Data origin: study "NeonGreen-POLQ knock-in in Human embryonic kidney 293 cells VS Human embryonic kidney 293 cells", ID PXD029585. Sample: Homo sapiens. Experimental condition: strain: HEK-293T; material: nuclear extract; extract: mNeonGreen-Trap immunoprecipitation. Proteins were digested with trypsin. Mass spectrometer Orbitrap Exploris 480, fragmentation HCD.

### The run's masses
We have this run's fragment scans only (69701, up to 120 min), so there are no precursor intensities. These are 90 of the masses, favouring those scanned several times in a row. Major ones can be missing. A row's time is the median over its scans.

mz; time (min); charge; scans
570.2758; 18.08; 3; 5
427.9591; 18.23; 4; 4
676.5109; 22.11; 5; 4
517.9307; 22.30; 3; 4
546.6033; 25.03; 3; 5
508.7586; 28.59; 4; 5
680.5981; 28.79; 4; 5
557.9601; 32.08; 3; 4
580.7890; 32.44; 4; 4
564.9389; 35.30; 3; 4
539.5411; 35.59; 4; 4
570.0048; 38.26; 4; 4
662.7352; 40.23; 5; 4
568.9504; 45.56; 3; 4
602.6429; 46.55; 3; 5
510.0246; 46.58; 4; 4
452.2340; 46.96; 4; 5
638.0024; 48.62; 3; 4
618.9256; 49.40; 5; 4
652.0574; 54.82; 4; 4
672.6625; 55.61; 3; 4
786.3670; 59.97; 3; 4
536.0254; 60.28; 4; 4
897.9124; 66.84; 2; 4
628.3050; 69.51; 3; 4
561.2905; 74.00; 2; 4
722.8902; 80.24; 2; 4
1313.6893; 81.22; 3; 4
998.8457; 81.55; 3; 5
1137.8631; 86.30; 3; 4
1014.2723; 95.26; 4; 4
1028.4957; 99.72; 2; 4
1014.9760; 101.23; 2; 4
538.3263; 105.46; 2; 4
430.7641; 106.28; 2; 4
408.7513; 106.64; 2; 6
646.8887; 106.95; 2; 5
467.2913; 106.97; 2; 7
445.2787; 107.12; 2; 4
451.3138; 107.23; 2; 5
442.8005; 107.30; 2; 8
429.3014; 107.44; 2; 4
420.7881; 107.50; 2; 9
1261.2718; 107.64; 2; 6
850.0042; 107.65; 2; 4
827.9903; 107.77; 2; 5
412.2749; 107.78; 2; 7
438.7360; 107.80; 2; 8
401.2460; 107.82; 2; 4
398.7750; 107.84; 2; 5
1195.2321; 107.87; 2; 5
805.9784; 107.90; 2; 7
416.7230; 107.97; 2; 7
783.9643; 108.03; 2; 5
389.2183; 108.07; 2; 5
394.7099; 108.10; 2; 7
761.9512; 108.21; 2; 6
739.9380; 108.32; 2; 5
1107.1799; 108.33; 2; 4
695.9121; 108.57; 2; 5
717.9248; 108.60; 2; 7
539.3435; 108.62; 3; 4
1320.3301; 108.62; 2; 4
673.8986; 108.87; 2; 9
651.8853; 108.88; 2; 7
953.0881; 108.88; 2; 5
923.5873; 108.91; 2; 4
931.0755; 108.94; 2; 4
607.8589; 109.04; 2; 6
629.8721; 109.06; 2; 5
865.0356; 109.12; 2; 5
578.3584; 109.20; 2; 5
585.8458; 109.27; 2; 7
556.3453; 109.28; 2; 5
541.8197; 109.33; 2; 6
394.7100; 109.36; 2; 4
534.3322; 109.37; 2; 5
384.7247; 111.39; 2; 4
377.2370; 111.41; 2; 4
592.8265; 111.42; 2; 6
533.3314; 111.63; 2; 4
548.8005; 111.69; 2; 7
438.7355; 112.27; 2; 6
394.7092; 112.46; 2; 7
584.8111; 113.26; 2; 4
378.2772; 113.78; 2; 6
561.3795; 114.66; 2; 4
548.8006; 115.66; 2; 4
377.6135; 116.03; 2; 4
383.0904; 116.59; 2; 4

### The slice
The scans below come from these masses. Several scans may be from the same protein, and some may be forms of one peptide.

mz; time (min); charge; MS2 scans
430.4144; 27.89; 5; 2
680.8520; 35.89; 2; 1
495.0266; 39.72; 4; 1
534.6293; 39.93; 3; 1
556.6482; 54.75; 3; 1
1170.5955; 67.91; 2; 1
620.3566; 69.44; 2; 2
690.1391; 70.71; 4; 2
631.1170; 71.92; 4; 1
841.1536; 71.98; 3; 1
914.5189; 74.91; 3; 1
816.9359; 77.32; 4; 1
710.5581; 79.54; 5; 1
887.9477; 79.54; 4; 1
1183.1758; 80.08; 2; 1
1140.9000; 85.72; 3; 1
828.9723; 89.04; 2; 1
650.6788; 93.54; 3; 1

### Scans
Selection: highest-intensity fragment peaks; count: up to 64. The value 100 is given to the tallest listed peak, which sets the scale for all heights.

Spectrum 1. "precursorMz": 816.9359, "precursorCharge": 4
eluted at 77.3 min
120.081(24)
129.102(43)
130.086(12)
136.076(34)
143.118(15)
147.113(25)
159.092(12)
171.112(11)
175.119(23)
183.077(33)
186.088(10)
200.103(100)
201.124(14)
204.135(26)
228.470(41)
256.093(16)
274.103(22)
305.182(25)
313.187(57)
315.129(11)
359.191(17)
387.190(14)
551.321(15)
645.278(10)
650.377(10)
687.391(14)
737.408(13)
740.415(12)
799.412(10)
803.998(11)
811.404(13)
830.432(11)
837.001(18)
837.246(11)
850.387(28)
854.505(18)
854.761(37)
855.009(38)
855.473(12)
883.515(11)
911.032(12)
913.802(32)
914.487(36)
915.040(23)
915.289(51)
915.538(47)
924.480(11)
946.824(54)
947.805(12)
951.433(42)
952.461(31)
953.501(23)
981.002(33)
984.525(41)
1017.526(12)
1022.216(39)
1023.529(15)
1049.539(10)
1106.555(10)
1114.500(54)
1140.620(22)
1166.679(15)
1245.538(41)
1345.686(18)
Candidate peptides:
#1 AQLIVGWRELHGPFSQVEDLERVEGITGK selected as M+1 [90%]
Protein: Kinesin-like protein KIF22 (KIF22, Q14807)
Annotated peaks: [(200.103, "b2"), (313.187, "b3"), (946.824, "y25(3+)"), (129.102, "y1-H2O"), (984.525, "y26(3+)"), (1022.216, "y27(3+)"), (183.077, "b2-NH3"), (981.002, "y18(2+)"), (913.802, "y24(3+)"), (204.135, "y2"), (305.182, "y3"), (147.113, "y1"), (120.081, "imm(F)"), (1345.686, "y12"), (551.321, "y10(2+)"), (1166.679, "b10"), (201.124, "y4-NH3(2+)"), (130.086, "y1-NH3"), (159.092, "imm(W)"), (830.432, "y15(2+)"), (1049.539, "y19(2+)")]

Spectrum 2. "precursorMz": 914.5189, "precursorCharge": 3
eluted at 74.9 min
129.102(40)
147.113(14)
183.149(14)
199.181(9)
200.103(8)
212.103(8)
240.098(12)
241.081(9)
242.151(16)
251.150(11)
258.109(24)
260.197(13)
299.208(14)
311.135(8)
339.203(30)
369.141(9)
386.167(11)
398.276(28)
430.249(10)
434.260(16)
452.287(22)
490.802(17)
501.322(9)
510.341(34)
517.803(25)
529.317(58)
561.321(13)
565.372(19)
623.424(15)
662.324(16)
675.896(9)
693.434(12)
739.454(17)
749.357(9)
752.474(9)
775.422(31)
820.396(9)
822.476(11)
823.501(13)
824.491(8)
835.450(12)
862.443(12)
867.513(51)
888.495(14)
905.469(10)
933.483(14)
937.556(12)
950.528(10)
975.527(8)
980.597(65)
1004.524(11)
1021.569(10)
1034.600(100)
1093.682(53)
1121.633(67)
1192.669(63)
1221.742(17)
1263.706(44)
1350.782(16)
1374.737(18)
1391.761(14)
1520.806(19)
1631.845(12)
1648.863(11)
Candidate peptides:
#1 KAVVMPLQLIQEQAASPNAEIHILK [99%]
Protein: Kinesin-like protein KIF22 (KIF22, Q14807)
Annotated peaks: [(1034.600, "y9"), (1121.633, "y10"), (980.597, "b9"), (1192.669, "y11"), (529.317, "b5"), (1093.682, "b10"), (867.513, "b8"), (1263.706, "y12"), (129.102, "y1-H2O"), (510.341, "y4"), (339.203, "int PLQ"), (398.276, "b4"), (517.803, "y9(2+)"), (258.109, "int QE"), (452.287, "int PLQL"), (1520.806, "y14"), (565.372, "int PLQLI"), (1374.737, "y13-NH3"), (739.454, "b7"), (1221.742, "b11"), (490.802, "b9(2+)"), (662.324, "int PNAEIH"), (242.151, "int LQ"), (1350.782, "b12"), (434.260, "b8(2+)"), (623.424, "y5"), (299.208, "b3"), (1391.761, "y13"), (147.113, "y1"), (823.501, "y7"), (260.197, "y2"), (561.321, "y10(2+)"), (693.434, "int PLQLIQ"), (240.098, "int QE-H2O"), (1631.845, "y15-NH3"), (937.556, "y8"), (386.167, "int QEQ"), (251.150, "int IH"), (1648.863, "y15"), (752.474, "y6"), (675.896, "b12(2+)"), (501.322, "a5"), (212.103, "int PN"), (200.103, "int QA")]

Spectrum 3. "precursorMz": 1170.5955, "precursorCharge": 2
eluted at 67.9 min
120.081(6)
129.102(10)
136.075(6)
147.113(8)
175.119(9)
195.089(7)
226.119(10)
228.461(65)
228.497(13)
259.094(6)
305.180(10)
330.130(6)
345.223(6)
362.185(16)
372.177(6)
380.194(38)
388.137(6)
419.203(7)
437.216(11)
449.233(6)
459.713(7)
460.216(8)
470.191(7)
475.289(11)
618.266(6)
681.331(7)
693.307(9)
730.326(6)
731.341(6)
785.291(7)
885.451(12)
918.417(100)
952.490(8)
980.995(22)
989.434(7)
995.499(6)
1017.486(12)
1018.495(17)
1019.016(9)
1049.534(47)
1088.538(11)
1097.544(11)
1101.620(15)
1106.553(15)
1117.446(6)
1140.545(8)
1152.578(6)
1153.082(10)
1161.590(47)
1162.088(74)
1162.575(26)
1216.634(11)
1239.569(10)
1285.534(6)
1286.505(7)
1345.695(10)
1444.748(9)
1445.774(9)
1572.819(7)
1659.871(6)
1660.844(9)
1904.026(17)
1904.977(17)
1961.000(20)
Candidate peptides:
#1 ELHGPFSQVEDLERVEGITGK [99%]
Protein: Kinesin-like protein KIF22 (KIF22, Q14807)
Annotated peaks: [(1162.088, "prec-NH3(2+)"), (1049.534, "y19(2+)"), (1161.590, "prec-H2O(2+)"), (380.194, "b3"), (980.995, "y18(2+)"), (1961.000, "y18"), (1018.495, "b18(2+)"), (362.185, "b3-H2O"), (1101.620, "y10"), (1097.544, "b20(2+)"), (437.216, "b4"), (475.289, "y5"), (1088.538, "b20-H2O(2+)"), (1216.634, "y11"), (1345.695, "y12"), (129.102, "y1-H2O"), (1239.569, "b11"), (305.180, "y3"), (1444.748, "y13"), (460.216, "int PFSQ"), (147.113, "y1"), (952.490, "y17(2+)"), (681.331, "b6"), (419.203, "b4-H2O"), (1572.819, "y14"), (195.089, "int HG"), (1659.871, "y15"), (120.081, "imm(F)"), (995.499, "b9")]

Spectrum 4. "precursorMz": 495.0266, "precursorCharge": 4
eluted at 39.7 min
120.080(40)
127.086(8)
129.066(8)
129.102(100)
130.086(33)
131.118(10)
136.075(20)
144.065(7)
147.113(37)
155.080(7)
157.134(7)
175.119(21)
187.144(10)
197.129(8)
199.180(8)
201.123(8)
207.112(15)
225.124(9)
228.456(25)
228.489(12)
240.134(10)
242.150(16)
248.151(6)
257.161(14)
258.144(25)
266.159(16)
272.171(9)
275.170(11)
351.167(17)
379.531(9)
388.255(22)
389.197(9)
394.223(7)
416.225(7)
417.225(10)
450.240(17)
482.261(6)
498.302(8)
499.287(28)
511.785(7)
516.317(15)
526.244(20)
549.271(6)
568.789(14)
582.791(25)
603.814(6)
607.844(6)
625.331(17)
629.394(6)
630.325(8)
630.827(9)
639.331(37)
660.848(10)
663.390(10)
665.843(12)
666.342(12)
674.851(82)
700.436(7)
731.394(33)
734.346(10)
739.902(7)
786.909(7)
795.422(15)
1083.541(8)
Candidate peptides:
#1 HKQEEQDRLLALQLQK [99%]
Protein: E3 ubiquitin-protein ligase RNF168 (RNF168, Q8IYW5)
Annotated peaks: [(129.102, "y1-H2O"), (674.851, "b11(2+)"), (639.331, "b10(2+)"), (147.113, "y1"), (731.394, "b12(2+)"), (130.086, "y1-NH3"), (499.287, "y4-NH3"), (258.144, "y2-NH3"), (582.791, "b9(2+)"), (388.255, "y3"), (526.244, "b8(2+)"), (351.167, "b8(3+)"), (450.240, "b11(3+)"), (266.159, "b2"), (242.150, "int LQ"), (795.422, "b13(2+)"), (516.317, "y4"), (257.161, "y2-H2O"), (666.342, "b11-NH3(2+)"), (665.843, "b11-H2O(2+)"), (275.170, "y2"), (663.390, "y11(2+)"), (630.827, "b10-NH3(2+)"), (498.302, "y4-H2O"), (630.325, "b10-H2O(2+)"), (394.223, "b3"), (786.909, "b13-NH3(2+)"), (700.436, "y6"), (248.151, "b2-H2O"), (629.394, "y5")]

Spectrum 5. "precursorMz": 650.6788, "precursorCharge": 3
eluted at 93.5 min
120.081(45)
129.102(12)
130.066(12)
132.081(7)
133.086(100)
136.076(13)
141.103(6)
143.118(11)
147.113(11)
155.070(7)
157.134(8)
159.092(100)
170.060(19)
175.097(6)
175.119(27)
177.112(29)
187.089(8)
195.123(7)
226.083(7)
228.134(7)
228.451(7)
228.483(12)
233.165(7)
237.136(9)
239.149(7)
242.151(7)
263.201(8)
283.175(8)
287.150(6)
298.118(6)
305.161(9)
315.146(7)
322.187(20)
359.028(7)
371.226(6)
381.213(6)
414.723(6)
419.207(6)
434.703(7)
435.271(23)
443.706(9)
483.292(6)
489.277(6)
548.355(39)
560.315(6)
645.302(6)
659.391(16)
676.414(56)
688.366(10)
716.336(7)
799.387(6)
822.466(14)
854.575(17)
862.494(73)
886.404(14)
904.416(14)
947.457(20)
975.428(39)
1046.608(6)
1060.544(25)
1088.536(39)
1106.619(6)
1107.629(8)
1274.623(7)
Candidate peptides:
#1 FDRPEATSALWQLLFR [99%]
Protein: Tubulin epsilon and delta complex protein 1 (TEDC1, Q86SX3)
Annotated peaks: [(159.092, "imm(W)"), (862.494, "y6"), (676.414, "y5"), (120.081, "imm(F)"), (548.355, "y4"), (1088.536, "b10"), (175.119, "y1"), (1060.544, "a10"), (435.271, "y3"), (322.187, "y2"), (659.391, "y5-NH3"), (904.416, "b8"), (886.404, "b8-H2O"), (443.706, "b8-H2O(2+)"), (305.161, "y2-NH3"), (716.336, "b6"), (1274.623, "b11"), (315.146, "int WQ"), (1046.608, "y8"), (419.207, "b3"), (287.150, "int WQ-CO"), (645.302, "b5")]
Likely co-fragmented peptide: IAGAGLLFVGGGIGGTILYAK, 3+, precursor 650.05. Ions: y1 147.113, b3 242.151, y3 381.213, b6 483.292, y12 1106.619

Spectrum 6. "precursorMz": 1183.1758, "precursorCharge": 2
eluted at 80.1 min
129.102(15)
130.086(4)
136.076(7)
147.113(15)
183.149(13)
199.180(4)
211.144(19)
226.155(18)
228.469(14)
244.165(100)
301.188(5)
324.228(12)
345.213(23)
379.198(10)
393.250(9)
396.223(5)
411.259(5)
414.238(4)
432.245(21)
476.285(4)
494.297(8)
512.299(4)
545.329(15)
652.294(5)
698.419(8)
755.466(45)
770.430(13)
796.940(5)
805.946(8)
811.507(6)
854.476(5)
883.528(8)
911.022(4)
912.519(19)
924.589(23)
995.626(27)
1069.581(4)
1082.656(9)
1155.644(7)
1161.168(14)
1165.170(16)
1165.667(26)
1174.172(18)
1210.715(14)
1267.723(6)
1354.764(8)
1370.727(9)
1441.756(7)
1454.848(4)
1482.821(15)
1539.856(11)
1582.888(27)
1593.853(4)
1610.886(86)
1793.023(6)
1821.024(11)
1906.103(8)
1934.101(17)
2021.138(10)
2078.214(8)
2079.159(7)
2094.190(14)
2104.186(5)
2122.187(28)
Candidate peptides:
#1 LLSLDRLLASQGSQGAPLLSTPK [99%]
Protein: Kinesin-like protein KIF22 (KIF22, Q14807)
Annotated peaks: [(244.165, "y2"), (1610.886, "b16"), (755.466, "y7"), (2122.187, "b21"), (995.626, "b9"), (1582.888, "a16"), (345.213, "y3"), (924.589, "b8"), (432.245, "y4"), (912.519, "y18(2+)"), (211.144, "int PL"), (1174.172, "prec-H2O(2+)"), (226.155, "y2-H2O"), (1934.101, "b19"), (147.113, "y1"), (129.102, "y1-H2O"), (1482.821, "b14"), (545.329, "y5"), (1210.715, "b11"), (2094.190, "a21"), (770.430, "b15(2+)"), (183.149, "int PL-CO"), (324.228, "int PLL"), (1821.024, "b18"), (1539.856, "b15"), (2021.138, "b20"), (1082.656, "b10"), (1370.727, "y14"), (1906.103, "a19"), (805.946, "b16(2+)"), (1354.764, "b13"), (883.528, "y9"), (698.419, "b6"), (1441.756, "y15"), (1155.644, "y12"), (1793.023, "a18"), (811.507, "b7"), (854.476, "b17(2+)"), (796.940, "b16-H2O(2+)"), (2104.186, "b21-H2O"), (411.259, "int PLLS"), (911.022, "b18(2+)"), (130.086, "y1-NH3"), (1593.853, "b16-NH3"), (414.238, "y4-H2O"), (199.180, "a2")]

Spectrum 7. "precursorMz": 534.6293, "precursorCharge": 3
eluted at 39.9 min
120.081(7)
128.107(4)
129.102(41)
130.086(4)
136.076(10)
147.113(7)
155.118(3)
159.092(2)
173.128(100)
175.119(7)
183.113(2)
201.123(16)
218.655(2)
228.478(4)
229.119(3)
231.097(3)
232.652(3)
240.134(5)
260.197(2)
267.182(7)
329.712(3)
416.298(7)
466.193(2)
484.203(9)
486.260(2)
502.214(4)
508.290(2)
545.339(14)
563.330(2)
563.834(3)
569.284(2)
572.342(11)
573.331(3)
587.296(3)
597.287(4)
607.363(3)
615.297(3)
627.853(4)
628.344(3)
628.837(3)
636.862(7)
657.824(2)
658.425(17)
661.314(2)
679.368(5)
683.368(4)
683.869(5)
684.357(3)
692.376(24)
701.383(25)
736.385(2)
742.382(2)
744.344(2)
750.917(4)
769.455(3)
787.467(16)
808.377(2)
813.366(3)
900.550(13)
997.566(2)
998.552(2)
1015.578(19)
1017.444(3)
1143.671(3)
Candidate peptides:
#1 TVEEKDLEIERLK [99%]
Protein: Kinesin-like protein KIF22 (KIF22, Q14807)
Annotated peaks: [(173.128, "a2"), (129.102, "y1-H2O"), (701.383, "y11(2+)"), (692.376, "y11-H2O(2+)"), (1015.578, "y8"), (658.425, "y5"), (201.123, "b2"), (787.467, "y6"), (545.339, "y4"), (900.550, "y7"), (572.342, "y9(2+)"), (636.862, "y10(2+)"), (416.298, "y3"), (147.113, "y1"), (750.917, "y12(2+)"), (502.214, "int EEKD"), (130.086, "y1-NH3"), (627.853, "y10-H2O(2+)"), (229.119, "int VE"), (628.344, "y10-NH3(2+)"), (329.712, "y5(2+)"), (1143.671, "y9"), (769.455, "y6-H2O"), (997.566, "y8-H2O"), (508.290, "y8(2+)"), (260.197, "y2"), (183.113, "b2-H2O"), (563.330, "y9-H2O(2+)"), (998.552, "y8-NH3")]

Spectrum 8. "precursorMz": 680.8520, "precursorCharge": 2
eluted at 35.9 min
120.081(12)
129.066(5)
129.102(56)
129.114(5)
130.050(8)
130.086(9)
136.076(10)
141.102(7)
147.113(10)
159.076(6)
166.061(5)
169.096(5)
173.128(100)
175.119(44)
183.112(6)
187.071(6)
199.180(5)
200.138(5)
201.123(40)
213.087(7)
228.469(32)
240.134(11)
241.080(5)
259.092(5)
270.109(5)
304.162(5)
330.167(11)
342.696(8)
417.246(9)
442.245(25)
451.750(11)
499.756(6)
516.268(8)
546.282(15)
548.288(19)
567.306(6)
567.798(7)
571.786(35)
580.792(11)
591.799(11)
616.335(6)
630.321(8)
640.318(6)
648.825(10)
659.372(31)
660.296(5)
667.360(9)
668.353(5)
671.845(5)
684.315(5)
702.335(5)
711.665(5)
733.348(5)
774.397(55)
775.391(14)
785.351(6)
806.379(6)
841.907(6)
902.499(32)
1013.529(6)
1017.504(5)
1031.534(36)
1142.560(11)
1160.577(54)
Compared with scan 7, the neutral mass is about 241.18 Da lighter. Shared peaks include that scan's b2. Shifted by that mass: that scan's y3 to 175.119 (y1 here), y4 to 304.162 (y2 here), y5 to 417.246 (y3 here), y6 to 546.282 (y4 here), y7 to 659.372 (y5 here).
Candidate peptides:
#1 TVEEKDLEIER [99%]
Protein: Kinesin-like protein KIF22 (KIF22, Q14807)
Annotated peaks: [(173.128, "a2"), (774.397, "y6"), (1160.577, "y9"), (175.119, "y1"), (201.123, "b2"), (1031.534, "y8"), (571.786, "y9-H2O(2+)"), (902.499, "y7"), (659.372, "y5"), (546.282, "y4"), (580.792, "y9(2+)"), (451.750, "y7(2+)"), (330.167, "b3"), (1142.560, "y9-H2O"), (417.246, "y3"), (630.321, "y10(2+)"), (516.268, "y8(2+)"), (183.112, "b2-H2O"), (1013.529, "y8-H2O"), (241.080, "int EE-H2O"), (702.335, "b6"), (304.162, "y2"), (671.845, "prec-H2O(2+)"), (129.114, "imm(R)"), (259.092, "int EE"), (684.315, "b6-H2O")]

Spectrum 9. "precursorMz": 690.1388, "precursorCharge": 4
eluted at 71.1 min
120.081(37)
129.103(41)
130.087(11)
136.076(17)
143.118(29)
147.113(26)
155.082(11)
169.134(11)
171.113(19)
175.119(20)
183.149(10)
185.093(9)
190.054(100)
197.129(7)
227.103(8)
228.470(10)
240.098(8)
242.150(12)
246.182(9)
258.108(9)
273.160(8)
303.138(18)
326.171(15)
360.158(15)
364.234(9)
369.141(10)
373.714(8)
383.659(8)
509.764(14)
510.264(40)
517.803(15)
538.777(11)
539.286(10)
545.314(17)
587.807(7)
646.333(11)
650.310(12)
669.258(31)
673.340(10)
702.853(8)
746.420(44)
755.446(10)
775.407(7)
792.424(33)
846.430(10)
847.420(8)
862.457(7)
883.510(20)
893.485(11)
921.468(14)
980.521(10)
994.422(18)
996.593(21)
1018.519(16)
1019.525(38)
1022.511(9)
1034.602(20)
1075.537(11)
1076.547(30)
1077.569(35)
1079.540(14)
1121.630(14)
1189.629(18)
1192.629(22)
Against scan 2, this peptide measures about 15.99 Da heavier. The peaks in common include scan 2's y1, y9, y9(2+) and y10. Moved by the same mass: that scan's b5 to 545.314, b7 to 755.446, b8 to 883.510, b9 to 996.593.
Candidate peptides:
#1 KAVVM[Oxidation]PLQLIQEQAASPNAEIHILK [90%]
Protein: Kinesin-like protein KIF22 (KIF22, Q14807)
Annotated peaks: [(129.103, "y1-H2O"), (147.113, "y1"), (996.593, "b9"), (1034.602, "y9"), (883.510, "b8"), (545.314, "b5"), (517.803, "y9(2+)"), (1121.630, "y10"), (130.087, "y1-NH3"), (755.446, "b7"), (273.160, "b5(2+)")]

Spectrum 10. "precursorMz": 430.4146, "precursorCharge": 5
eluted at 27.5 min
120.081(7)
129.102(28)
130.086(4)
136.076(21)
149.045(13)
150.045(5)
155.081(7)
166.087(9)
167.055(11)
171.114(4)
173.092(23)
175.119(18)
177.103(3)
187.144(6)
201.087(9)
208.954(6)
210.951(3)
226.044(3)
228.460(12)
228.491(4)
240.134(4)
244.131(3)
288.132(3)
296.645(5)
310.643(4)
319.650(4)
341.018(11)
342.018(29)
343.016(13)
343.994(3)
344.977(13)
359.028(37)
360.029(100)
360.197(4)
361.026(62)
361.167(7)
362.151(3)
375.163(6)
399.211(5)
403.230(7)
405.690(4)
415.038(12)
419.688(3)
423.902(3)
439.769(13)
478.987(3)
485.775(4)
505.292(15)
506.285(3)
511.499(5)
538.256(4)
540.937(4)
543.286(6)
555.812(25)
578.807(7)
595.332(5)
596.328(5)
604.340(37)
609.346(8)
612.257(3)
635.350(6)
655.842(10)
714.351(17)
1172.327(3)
Candidate peptides:
#1 AEEKENHCPTMLRPLSHR [99%]
Protein: Kinesin-like protein KIF22 (KIF22, Q14807)
Annotated peaks: [(604.340, "y10(2+)"), (555.812, "y9(2+)"), (173.092, "a2"), (175.119, "y1"), (505.292, "y8(2+)"), (439.769, "y7(2+)"), (655.842, "y11(2+)"), (201.087, "b2"), (609.346, "y5"), (403.230, "y10(3+)"), (595.332, "y10-H2O(2+)"), (399.211, "y3"), (419.688, "b7(2+)")]

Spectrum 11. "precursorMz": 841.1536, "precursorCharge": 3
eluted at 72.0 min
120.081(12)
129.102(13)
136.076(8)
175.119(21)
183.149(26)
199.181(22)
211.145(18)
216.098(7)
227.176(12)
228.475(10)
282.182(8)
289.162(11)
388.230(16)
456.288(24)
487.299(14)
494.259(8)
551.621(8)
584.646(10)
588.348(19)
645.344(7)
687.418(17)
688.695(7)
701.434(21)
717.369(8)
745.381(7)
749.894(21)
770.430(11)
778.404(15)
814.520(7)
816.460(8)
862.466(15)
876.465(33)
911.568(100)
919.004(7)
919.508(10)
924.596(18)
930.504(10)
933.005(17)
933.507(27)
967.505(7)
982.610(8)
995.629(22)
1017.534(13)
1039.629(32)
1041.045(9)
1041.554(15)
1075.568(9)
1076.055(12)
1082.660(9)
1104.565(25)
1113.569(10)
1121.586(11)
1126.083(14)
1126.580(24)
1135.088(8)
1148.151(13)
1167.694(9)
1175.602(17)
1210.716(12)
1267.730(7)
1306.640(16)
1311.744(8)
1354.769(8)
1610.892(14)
Relative to scan 6, this peptide measures about 156.10 Da heavier. Recurring here: that scan's b8, b9, b10, b11, b13, b15(2+) and b16. Moved by the same mass: that scan's y4 to 588.348 (y5 here), y5 to 701.434 (y6 here), y7 to 911.568 (y8 here), y9 to 1039.629 (y10 here), y12 to 1311.744 (y13 here).
Candidate peptides:
#1 LLSLDRLLASQGSQGAPLLSTPKR [99%]
Protein: Kinesin-like protein KIF22 (KIF22, Q14807)
Annotated peaks: [(911.568, "y8"), (1039.629, "y10"), (183.149, "int PL-CO"), (456.288, "y8(2+)"), (995.629, "b9"), (199.181, "a2"), (175.119, "y1"), (701.434, "y6"), (588.348, "y5"), (211.145, "int PL"), (924.596, "b8"), (1610.892, "b16"), (1148.151, "y22(2+)"), (1210.716, "b11"), (227.176, "b2"), (770.430, "b15(2+)"), (1082.660, "b10"), (1167.694, "y11"), (282.182, "int APL"), (1311.744, "y13"), (982.610, "y9"), (1354.769, "b13"), (814.520, "y7"), (1267.730, "b12"), (216.098, "int SQ")]

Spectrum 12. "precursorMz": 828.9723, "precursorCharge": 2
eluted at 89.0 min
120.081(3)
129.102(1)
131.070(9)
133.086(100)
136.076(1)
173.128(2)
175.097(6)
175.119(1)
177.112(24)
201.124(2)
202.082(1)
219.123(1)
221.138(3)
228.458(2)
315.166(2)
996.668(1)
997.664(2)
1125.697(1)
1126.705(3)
Candidate peptides:
#1 NSLVNVELWTIIQK [60%]
Protein: E3 ubiquitin-protein ligase RNF168 (RNF168, Q8IYW5), if the peptide is right
Annotated peaks: [(315.166, "b3"), (129.102, "y1-H2O"), (202.082, "b2")]

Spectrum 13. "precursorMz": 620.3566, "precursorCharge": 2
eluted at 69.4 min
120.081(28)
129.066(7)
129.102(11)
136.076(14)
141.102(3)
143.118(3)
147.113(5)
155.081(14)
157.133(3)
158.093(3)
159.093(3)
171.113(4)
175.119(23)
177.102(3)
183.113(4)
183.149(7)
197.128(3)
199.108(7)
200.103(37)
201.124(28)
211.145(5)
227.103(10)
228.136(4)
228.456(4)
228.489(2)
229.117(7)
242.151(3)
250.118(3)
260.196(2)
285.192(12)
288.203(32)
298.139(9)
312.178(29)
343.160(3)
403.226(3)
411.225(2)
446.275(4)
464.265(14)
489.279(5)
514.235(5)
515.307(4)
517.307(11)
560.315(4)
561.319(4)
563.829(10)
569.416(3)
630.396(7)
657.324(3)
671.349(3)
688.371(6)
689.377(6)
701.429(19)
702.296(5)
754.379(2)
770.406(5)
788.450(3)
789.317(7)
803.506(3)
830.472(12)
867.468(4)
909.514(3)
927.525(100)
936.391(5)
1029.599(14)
Candidate peptides:
#1 AGALPEAIAALSR [99%]
Protein: Tubulin epsilon and delta complex protein 1 (TEDC1, Q86SX3)
Annotated peaks: [(927.525, "y9"), (200.103, "b3"), (175.119, "y1"), (701.429, "y7"), (464.265, "y9(2+)"), (830.472, "y8"), (517.307, "y5"), (298.139, "int PEA"), (129.066, "b2"), (630.396, "y6"), (446.275, "y4"), (158.093, "y1-NH3"), (242.151, "int GAL"), (909.514, "y9-H2O"), (411.225, "int ALPE")]

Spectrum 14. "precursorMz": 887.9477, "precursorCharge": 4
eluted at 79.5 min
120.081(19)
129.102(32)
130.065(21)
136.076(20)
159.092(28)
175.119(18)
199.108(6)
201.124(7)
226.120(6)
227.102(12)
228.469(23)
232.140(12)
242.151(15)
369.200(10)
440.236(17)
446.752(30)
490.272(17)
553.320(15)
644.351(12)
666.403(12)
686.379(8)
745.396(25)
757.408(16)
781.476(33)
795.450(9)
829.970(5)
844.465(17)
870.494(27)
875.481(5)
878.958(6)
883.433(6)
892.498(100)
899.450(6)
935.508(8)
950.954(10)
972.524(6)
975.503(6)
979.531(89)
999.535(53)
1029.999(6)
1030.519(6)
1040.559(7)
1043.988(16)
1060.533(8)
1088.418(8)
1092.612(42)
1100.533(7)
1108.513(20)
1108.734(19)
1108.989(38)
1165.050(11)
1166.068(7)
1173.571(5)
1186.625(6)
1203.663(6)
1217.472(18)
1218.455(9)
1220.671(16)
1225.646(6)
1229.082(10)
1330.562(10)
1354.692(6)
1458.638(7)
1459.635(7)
Candidate peptides:
#1 KLESLDALEPEEKAEDCWELQISPELLAHGR [99%]
Protein: Kinesin-like protein KIF22 (KIF22, Q14807)
Annotated peaks: [(892.498, "y8"), (979.531, "y9"), (999.535, "b9"), (1092.612, "y10"), (446.752, "y8(2+)"), (159.092, "imm(W)"), (870.494, "b8"), (1108.513, "b19(2+)"), (175.119, "y1"), (490.272, "y9(2+)"), (440.236, "y4"), (757.408, "b7"), (1043.988, "b18(2+)"), (1220.671, "y11"), (553.320, "y5"), (242.151, "int LQ"), (232.140, "y2"), (227.102, "int EP"), (666.403, "y6"), (1165.050, "b20(2+)"), (950.954, "b17(2+)"), (369.200, "y3"), (1229.082, "b21(2+)"), (795.450, "y7"), (686.379, "b6"), (201.124, "int SL"), (1203.663, "y11-NH3"), (199.108, "int EP-CO"), (883.433, "prec-H2O(4+)"), (1354.692, "b12"), (1225.646, "b11"), (899.450, "b16(2+)"), (875.481, "y8-NH3")]

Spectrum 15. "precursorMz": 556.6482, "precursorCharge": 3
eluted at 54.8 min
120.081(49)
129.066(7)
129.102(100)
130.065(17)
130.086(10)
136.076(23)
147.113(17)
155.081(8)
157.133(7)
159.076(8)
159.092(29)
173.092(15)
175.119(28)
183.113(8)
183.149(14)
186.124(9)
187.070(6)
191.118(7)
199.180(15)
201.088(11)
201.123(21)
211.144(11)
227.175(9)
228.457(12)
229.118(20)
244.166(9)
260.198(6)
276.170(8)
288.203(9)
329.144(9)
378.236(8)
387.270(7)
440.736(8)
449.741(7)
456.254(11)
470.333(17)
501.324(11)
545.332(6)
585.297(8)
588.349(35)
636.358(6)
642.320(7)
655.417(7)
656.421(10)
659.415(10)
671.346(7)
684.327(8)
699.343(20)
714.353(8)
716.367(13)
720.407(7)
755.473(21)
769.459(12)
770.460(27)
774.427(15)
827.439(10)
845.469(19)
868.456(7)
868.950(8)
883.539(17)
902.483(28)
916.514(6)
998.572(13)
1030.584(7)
Compared with scan 6, the neutral mass is about 697.41 Da lighter. Shared peaks include scan 6's y1, y2, y5, y7 and y9. Moved by the same mass: that scan's b8 to 227.175 (b2 here).
Candidate peptides:
#1 LLASQGSQGAPLLSTPK [90%]
Protein: Kinesin-like protein KIF22 (KIF22, Q14807)
Annotated peaks: [(129.102, "y1-H2O"), (755.473, "y7"), (147.113, "y1"), (883.539, "y9"), (199.180, "a2"), (130.086, "y1-NH3"), (227.175, "b2"), (244.166, "y2"), (378.236, "y7(2+)"), (545.332, "y5")]

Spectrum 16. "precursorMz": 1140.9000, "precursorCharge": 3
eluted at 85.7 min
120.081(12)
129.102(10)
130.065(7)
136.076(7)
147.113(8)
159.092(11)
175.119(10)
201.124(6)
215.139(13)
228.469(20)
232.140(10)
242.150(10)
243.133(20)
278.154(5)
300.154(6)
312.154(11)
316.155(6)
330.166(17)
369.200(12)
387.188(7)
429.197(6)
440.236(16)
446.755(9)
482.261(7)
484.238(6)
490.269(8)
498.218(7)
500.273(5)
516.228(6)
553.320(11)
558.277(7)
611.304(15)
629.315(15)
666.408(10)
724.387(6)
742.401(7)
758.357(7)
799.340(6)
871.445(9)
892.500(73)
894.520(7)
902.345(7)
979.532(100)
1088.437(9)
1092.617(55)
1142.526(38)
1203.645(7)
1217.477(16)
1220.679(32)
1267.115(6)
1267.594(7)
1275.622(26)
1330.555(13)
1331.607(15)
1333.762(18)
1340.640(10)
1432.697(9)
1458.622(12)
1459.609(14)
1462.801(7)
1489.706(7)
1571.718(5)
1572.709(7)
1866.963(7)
Against scan 14, the neutral mass is about 128.08 Da lighter. Recurring here: scan 14's y5, y6, y8, y8(2+), y9, y9(2+), y10 and y11. Shifted by that mass: scan 14's b7 to 629.315 (b6 here), b8 to 742.401 (b7 here), b9 to 871.445 (b8 here).
Candidate peptides:
#1 LESLDALEPEEKAEDCWELQISPELLAHGR [90%]
Protein: Kinesin-like protein KIF22 (KIF22, Q14807)
Annotated peaks: [(979.532, "y9"), (892.500, "y8"), (1092.617, "y10"), (1220.679, "y11"), (1275.622, "y22(2+)"), (243.133, "b2"), (1333.762, "y12"), (330.166, "b3"), (440.236, "y4"), (629.315, "b6"), (611.304, "b6-H2O"), (215.139, "a2"), (369.200, "y3"), (312.154, "b3-H2O"), (553.320, "y5"), (159.092, "imm(W)"), (175.119, "y1"), (232.140, "y2"), (242.150, "int LQ"), (666.408, "y6"), (871.445, "b8"), (446.755, "y8(2+)"), (490.269, "y9(2+)"), (742.401, "b7"), (1489.706, "y26(2+)"), (387.188, "int EEK"), (1203.645, "y11-NH3"), (558.277, "b5"), (1462.801, "y13"), (201.124, "int SL"), (300.154, "int LDA"), (484.238, "int PEEK"), (1267.115, "y22-NH3(2+)"), (724.387, "b7-H2O"), (429.197, "int DALE")]

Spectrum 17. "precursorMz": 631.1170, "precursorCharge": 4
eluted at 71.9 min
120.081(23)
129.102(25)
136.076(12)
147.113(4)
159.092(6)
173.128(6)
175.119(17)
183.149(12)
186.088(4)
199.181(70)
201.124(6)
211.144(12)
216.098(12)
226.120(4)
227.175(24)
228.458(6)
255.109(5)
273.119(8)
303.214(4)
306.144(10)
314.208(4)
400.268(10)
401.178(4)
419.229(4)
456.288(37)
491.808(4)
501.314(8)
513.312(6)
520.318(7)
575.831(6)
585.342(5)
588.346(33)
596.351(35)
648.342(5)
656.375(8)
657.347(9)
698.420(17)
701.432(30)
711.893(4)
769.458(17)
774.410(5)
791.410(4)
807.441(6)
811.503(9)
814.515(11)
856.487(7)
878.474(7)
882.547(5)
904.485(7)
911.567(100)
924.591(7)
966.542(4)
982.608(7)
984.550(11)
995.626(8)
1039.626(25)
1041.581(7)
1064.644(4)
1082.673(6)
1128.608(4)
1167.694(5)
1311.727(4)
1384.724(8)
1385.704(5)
Same neutral mass as scan 11, in a different charge state and at about the same time. The peaks in common include scan 11's y6, y7, y8, y8(2+), y9, y10, y11 and y13.
Candidate peptides:
#1 LLSLDRLLASQGSQGAPLLSTPKR [99%]
Protein: Kinesin-like protein KIF22 (KIF22, Q14807)
Annotated peaks: [(911.567, "y8"), (199.181, "a2"), (456.288, "y8(2+)"), (588.346, "y5"), (701.432, "y6"), (1039.626, "y10"), (227.175, "b2"), (698.420, "b6"), (175.119, "y1"), (183.149, "int PL-CO"), (216.098, "int SQ"), (211.144, "int PL"), (814.515, "y7"), (400.268, "y3"), (811.503, "b7"), (995.626, "b9"), (273.119, "int SQG"), (656.375, "y13(2+)"), (501.314, "y4"), (924.591, "b8"), (520.318, "y10(2+)"), (982.608, "y9"), (575.831, "y11-NH3(2+)"), (173.128, "int LS-CO"), (201.124, "int LS"), (1167.694, "y11"), (255.109, "int SQG-H2O"), (303.214, "y2"), (186.088, "int QG"), (1311.727, "y13"), (491.808, "y9(2+)"), (314.208, "b3"), (1064.644, "b10-H2O"), (226.120, "int GAP"), (401.178, "int QGSQ"), (711.893, "y14-NH3(2+)")]

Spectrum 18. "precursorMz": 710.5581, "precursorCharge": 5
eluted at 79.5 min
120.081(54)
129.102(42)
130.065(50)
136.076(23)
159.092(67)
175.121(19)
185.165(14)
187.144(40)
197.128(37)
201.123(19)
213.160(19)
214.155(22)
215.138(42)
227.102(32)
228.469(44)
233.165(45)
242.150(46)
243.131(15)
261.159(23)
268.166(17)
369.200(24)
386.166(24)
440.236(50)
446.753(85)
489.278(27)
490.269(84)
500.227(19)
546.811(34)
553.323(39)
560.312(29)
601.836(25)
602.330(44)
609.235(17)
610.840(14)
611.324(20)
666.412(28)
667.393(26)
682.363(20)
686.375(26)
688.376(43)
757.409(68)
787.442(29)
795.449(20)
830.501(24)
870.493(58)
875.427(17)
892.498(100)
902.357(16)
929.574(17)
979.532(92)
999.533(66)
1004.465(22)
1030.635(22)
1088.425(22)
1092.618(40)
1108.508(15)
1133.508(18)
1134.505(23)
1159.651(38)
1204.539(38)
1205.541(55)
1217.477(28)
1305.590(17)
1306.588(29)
Same neutral mass as scan 14, at another charge and at about the same time. Recurring here: that scan's y5, y6, y7, y8, y8(2+), y9, y9(2+) and y10.
Candidate peptides:
#1 KLESLDALEPEEKAEDCWELQISPELLAHGR [99%]
Protein: Kinesin-like protein KIF22 (KIF22, Q14807)
Annotated peaks: [(892.498, "y8"), (979.532, "y9"), (446.753, "y8(2+)"), (490.269, "y9(2+)"), (757.409, "b7"), (159.092, "imm(W)"), (999.533, "b9"), (870.493, "b8"), (440.236, "y4"), (242.150, "int LQ"), (602.330, "y11-NH3(2+)"), (1092.618, "y10"), (553.323, "y5"), (546.811, "y10(2+)"), (227.102, "int EP"), (666.412, "y6"), (686.375, "b6"), (601.836, "y11-H2O(2+)"), (369.200, "y3"), (214.155, "int LQ-CO"), (795.449, "y7"), (175.121, "y1"), (201.123, "int SL"), (1108.508, "b19(2+)"), (610.840, "y11(2+)")]

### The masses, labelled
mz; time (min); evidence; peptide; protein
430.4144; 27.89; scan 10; AEEKENHCPTMLRPLSHR; KIF22
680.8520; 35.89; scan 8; TVEEKDLEIER; KIF22
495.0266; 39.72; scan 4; HKQEEQDRLLALQLQK; RNF168
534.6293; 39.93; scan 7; TVEEKDLEIERLK; KIF22
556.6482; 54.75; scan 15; LLASQGSQGAPLLSTPK; KIF22
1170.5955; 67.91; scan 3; ELHGPFSQVEDLERVEGITGK; KIF22
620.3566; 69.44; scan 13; AGALPEAIAALSR; TEDC1
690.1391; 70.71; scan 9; KAVVM[Oxidation]PLQLIQEQAASPNAEIHILK; KIF22
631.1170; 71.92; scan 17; LLSLDRLLASQGSQGAPLLSTPKR; KIF22
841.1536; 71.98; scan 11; LLSLDRLLASQGSQGAPLLSTPKR; KIF22
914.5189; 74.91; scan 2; KAVVMPLQLIQEQAASPNAEIHILK; KIF22
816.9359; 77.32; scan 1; AQLIVGWRELHGPFSQVEDLERVEGITGK selected as M+1; KIF22
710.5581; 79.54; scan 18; KLESLDALEPEEKAEDCWELQISPELLAHGR; KIF22
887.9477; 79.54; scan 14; KLESLDALEPEEKAEDCWELQISPELLAHGR; KIF22
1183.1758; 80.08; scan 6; LLSLDRLLASQGSQGAPLLSTPK; KIF22
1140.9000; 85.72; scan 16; LESLDALEPEEKAEDCWELQISPELLAHGR; KIF22
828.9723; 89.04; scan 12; NSLVNVELWTIIQK (uncertain); RNF168, if the peptide is right
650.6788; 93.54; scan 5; FDRPEATSALWQLLFR; TEDC1

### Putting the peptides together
- Scans 1, 2, 3, 6, 7, 8, 9, 10, 11, 14, 15, 16, 17 and 18: 11 peptides of Kinesin-like protein KIF22 (KIF22, Q14807). These scans cover residues 443-466, 474-486, 501-518, 528-552, 559-589 and 615-643 of its 665 residues.
- Scans 5 and 13: 2 peptides of Tubulin epsilon and delta complex protein 1 (TEDC1, Q86SX3). These scans cover residues 16-28 and 44-59 of its 495 residues.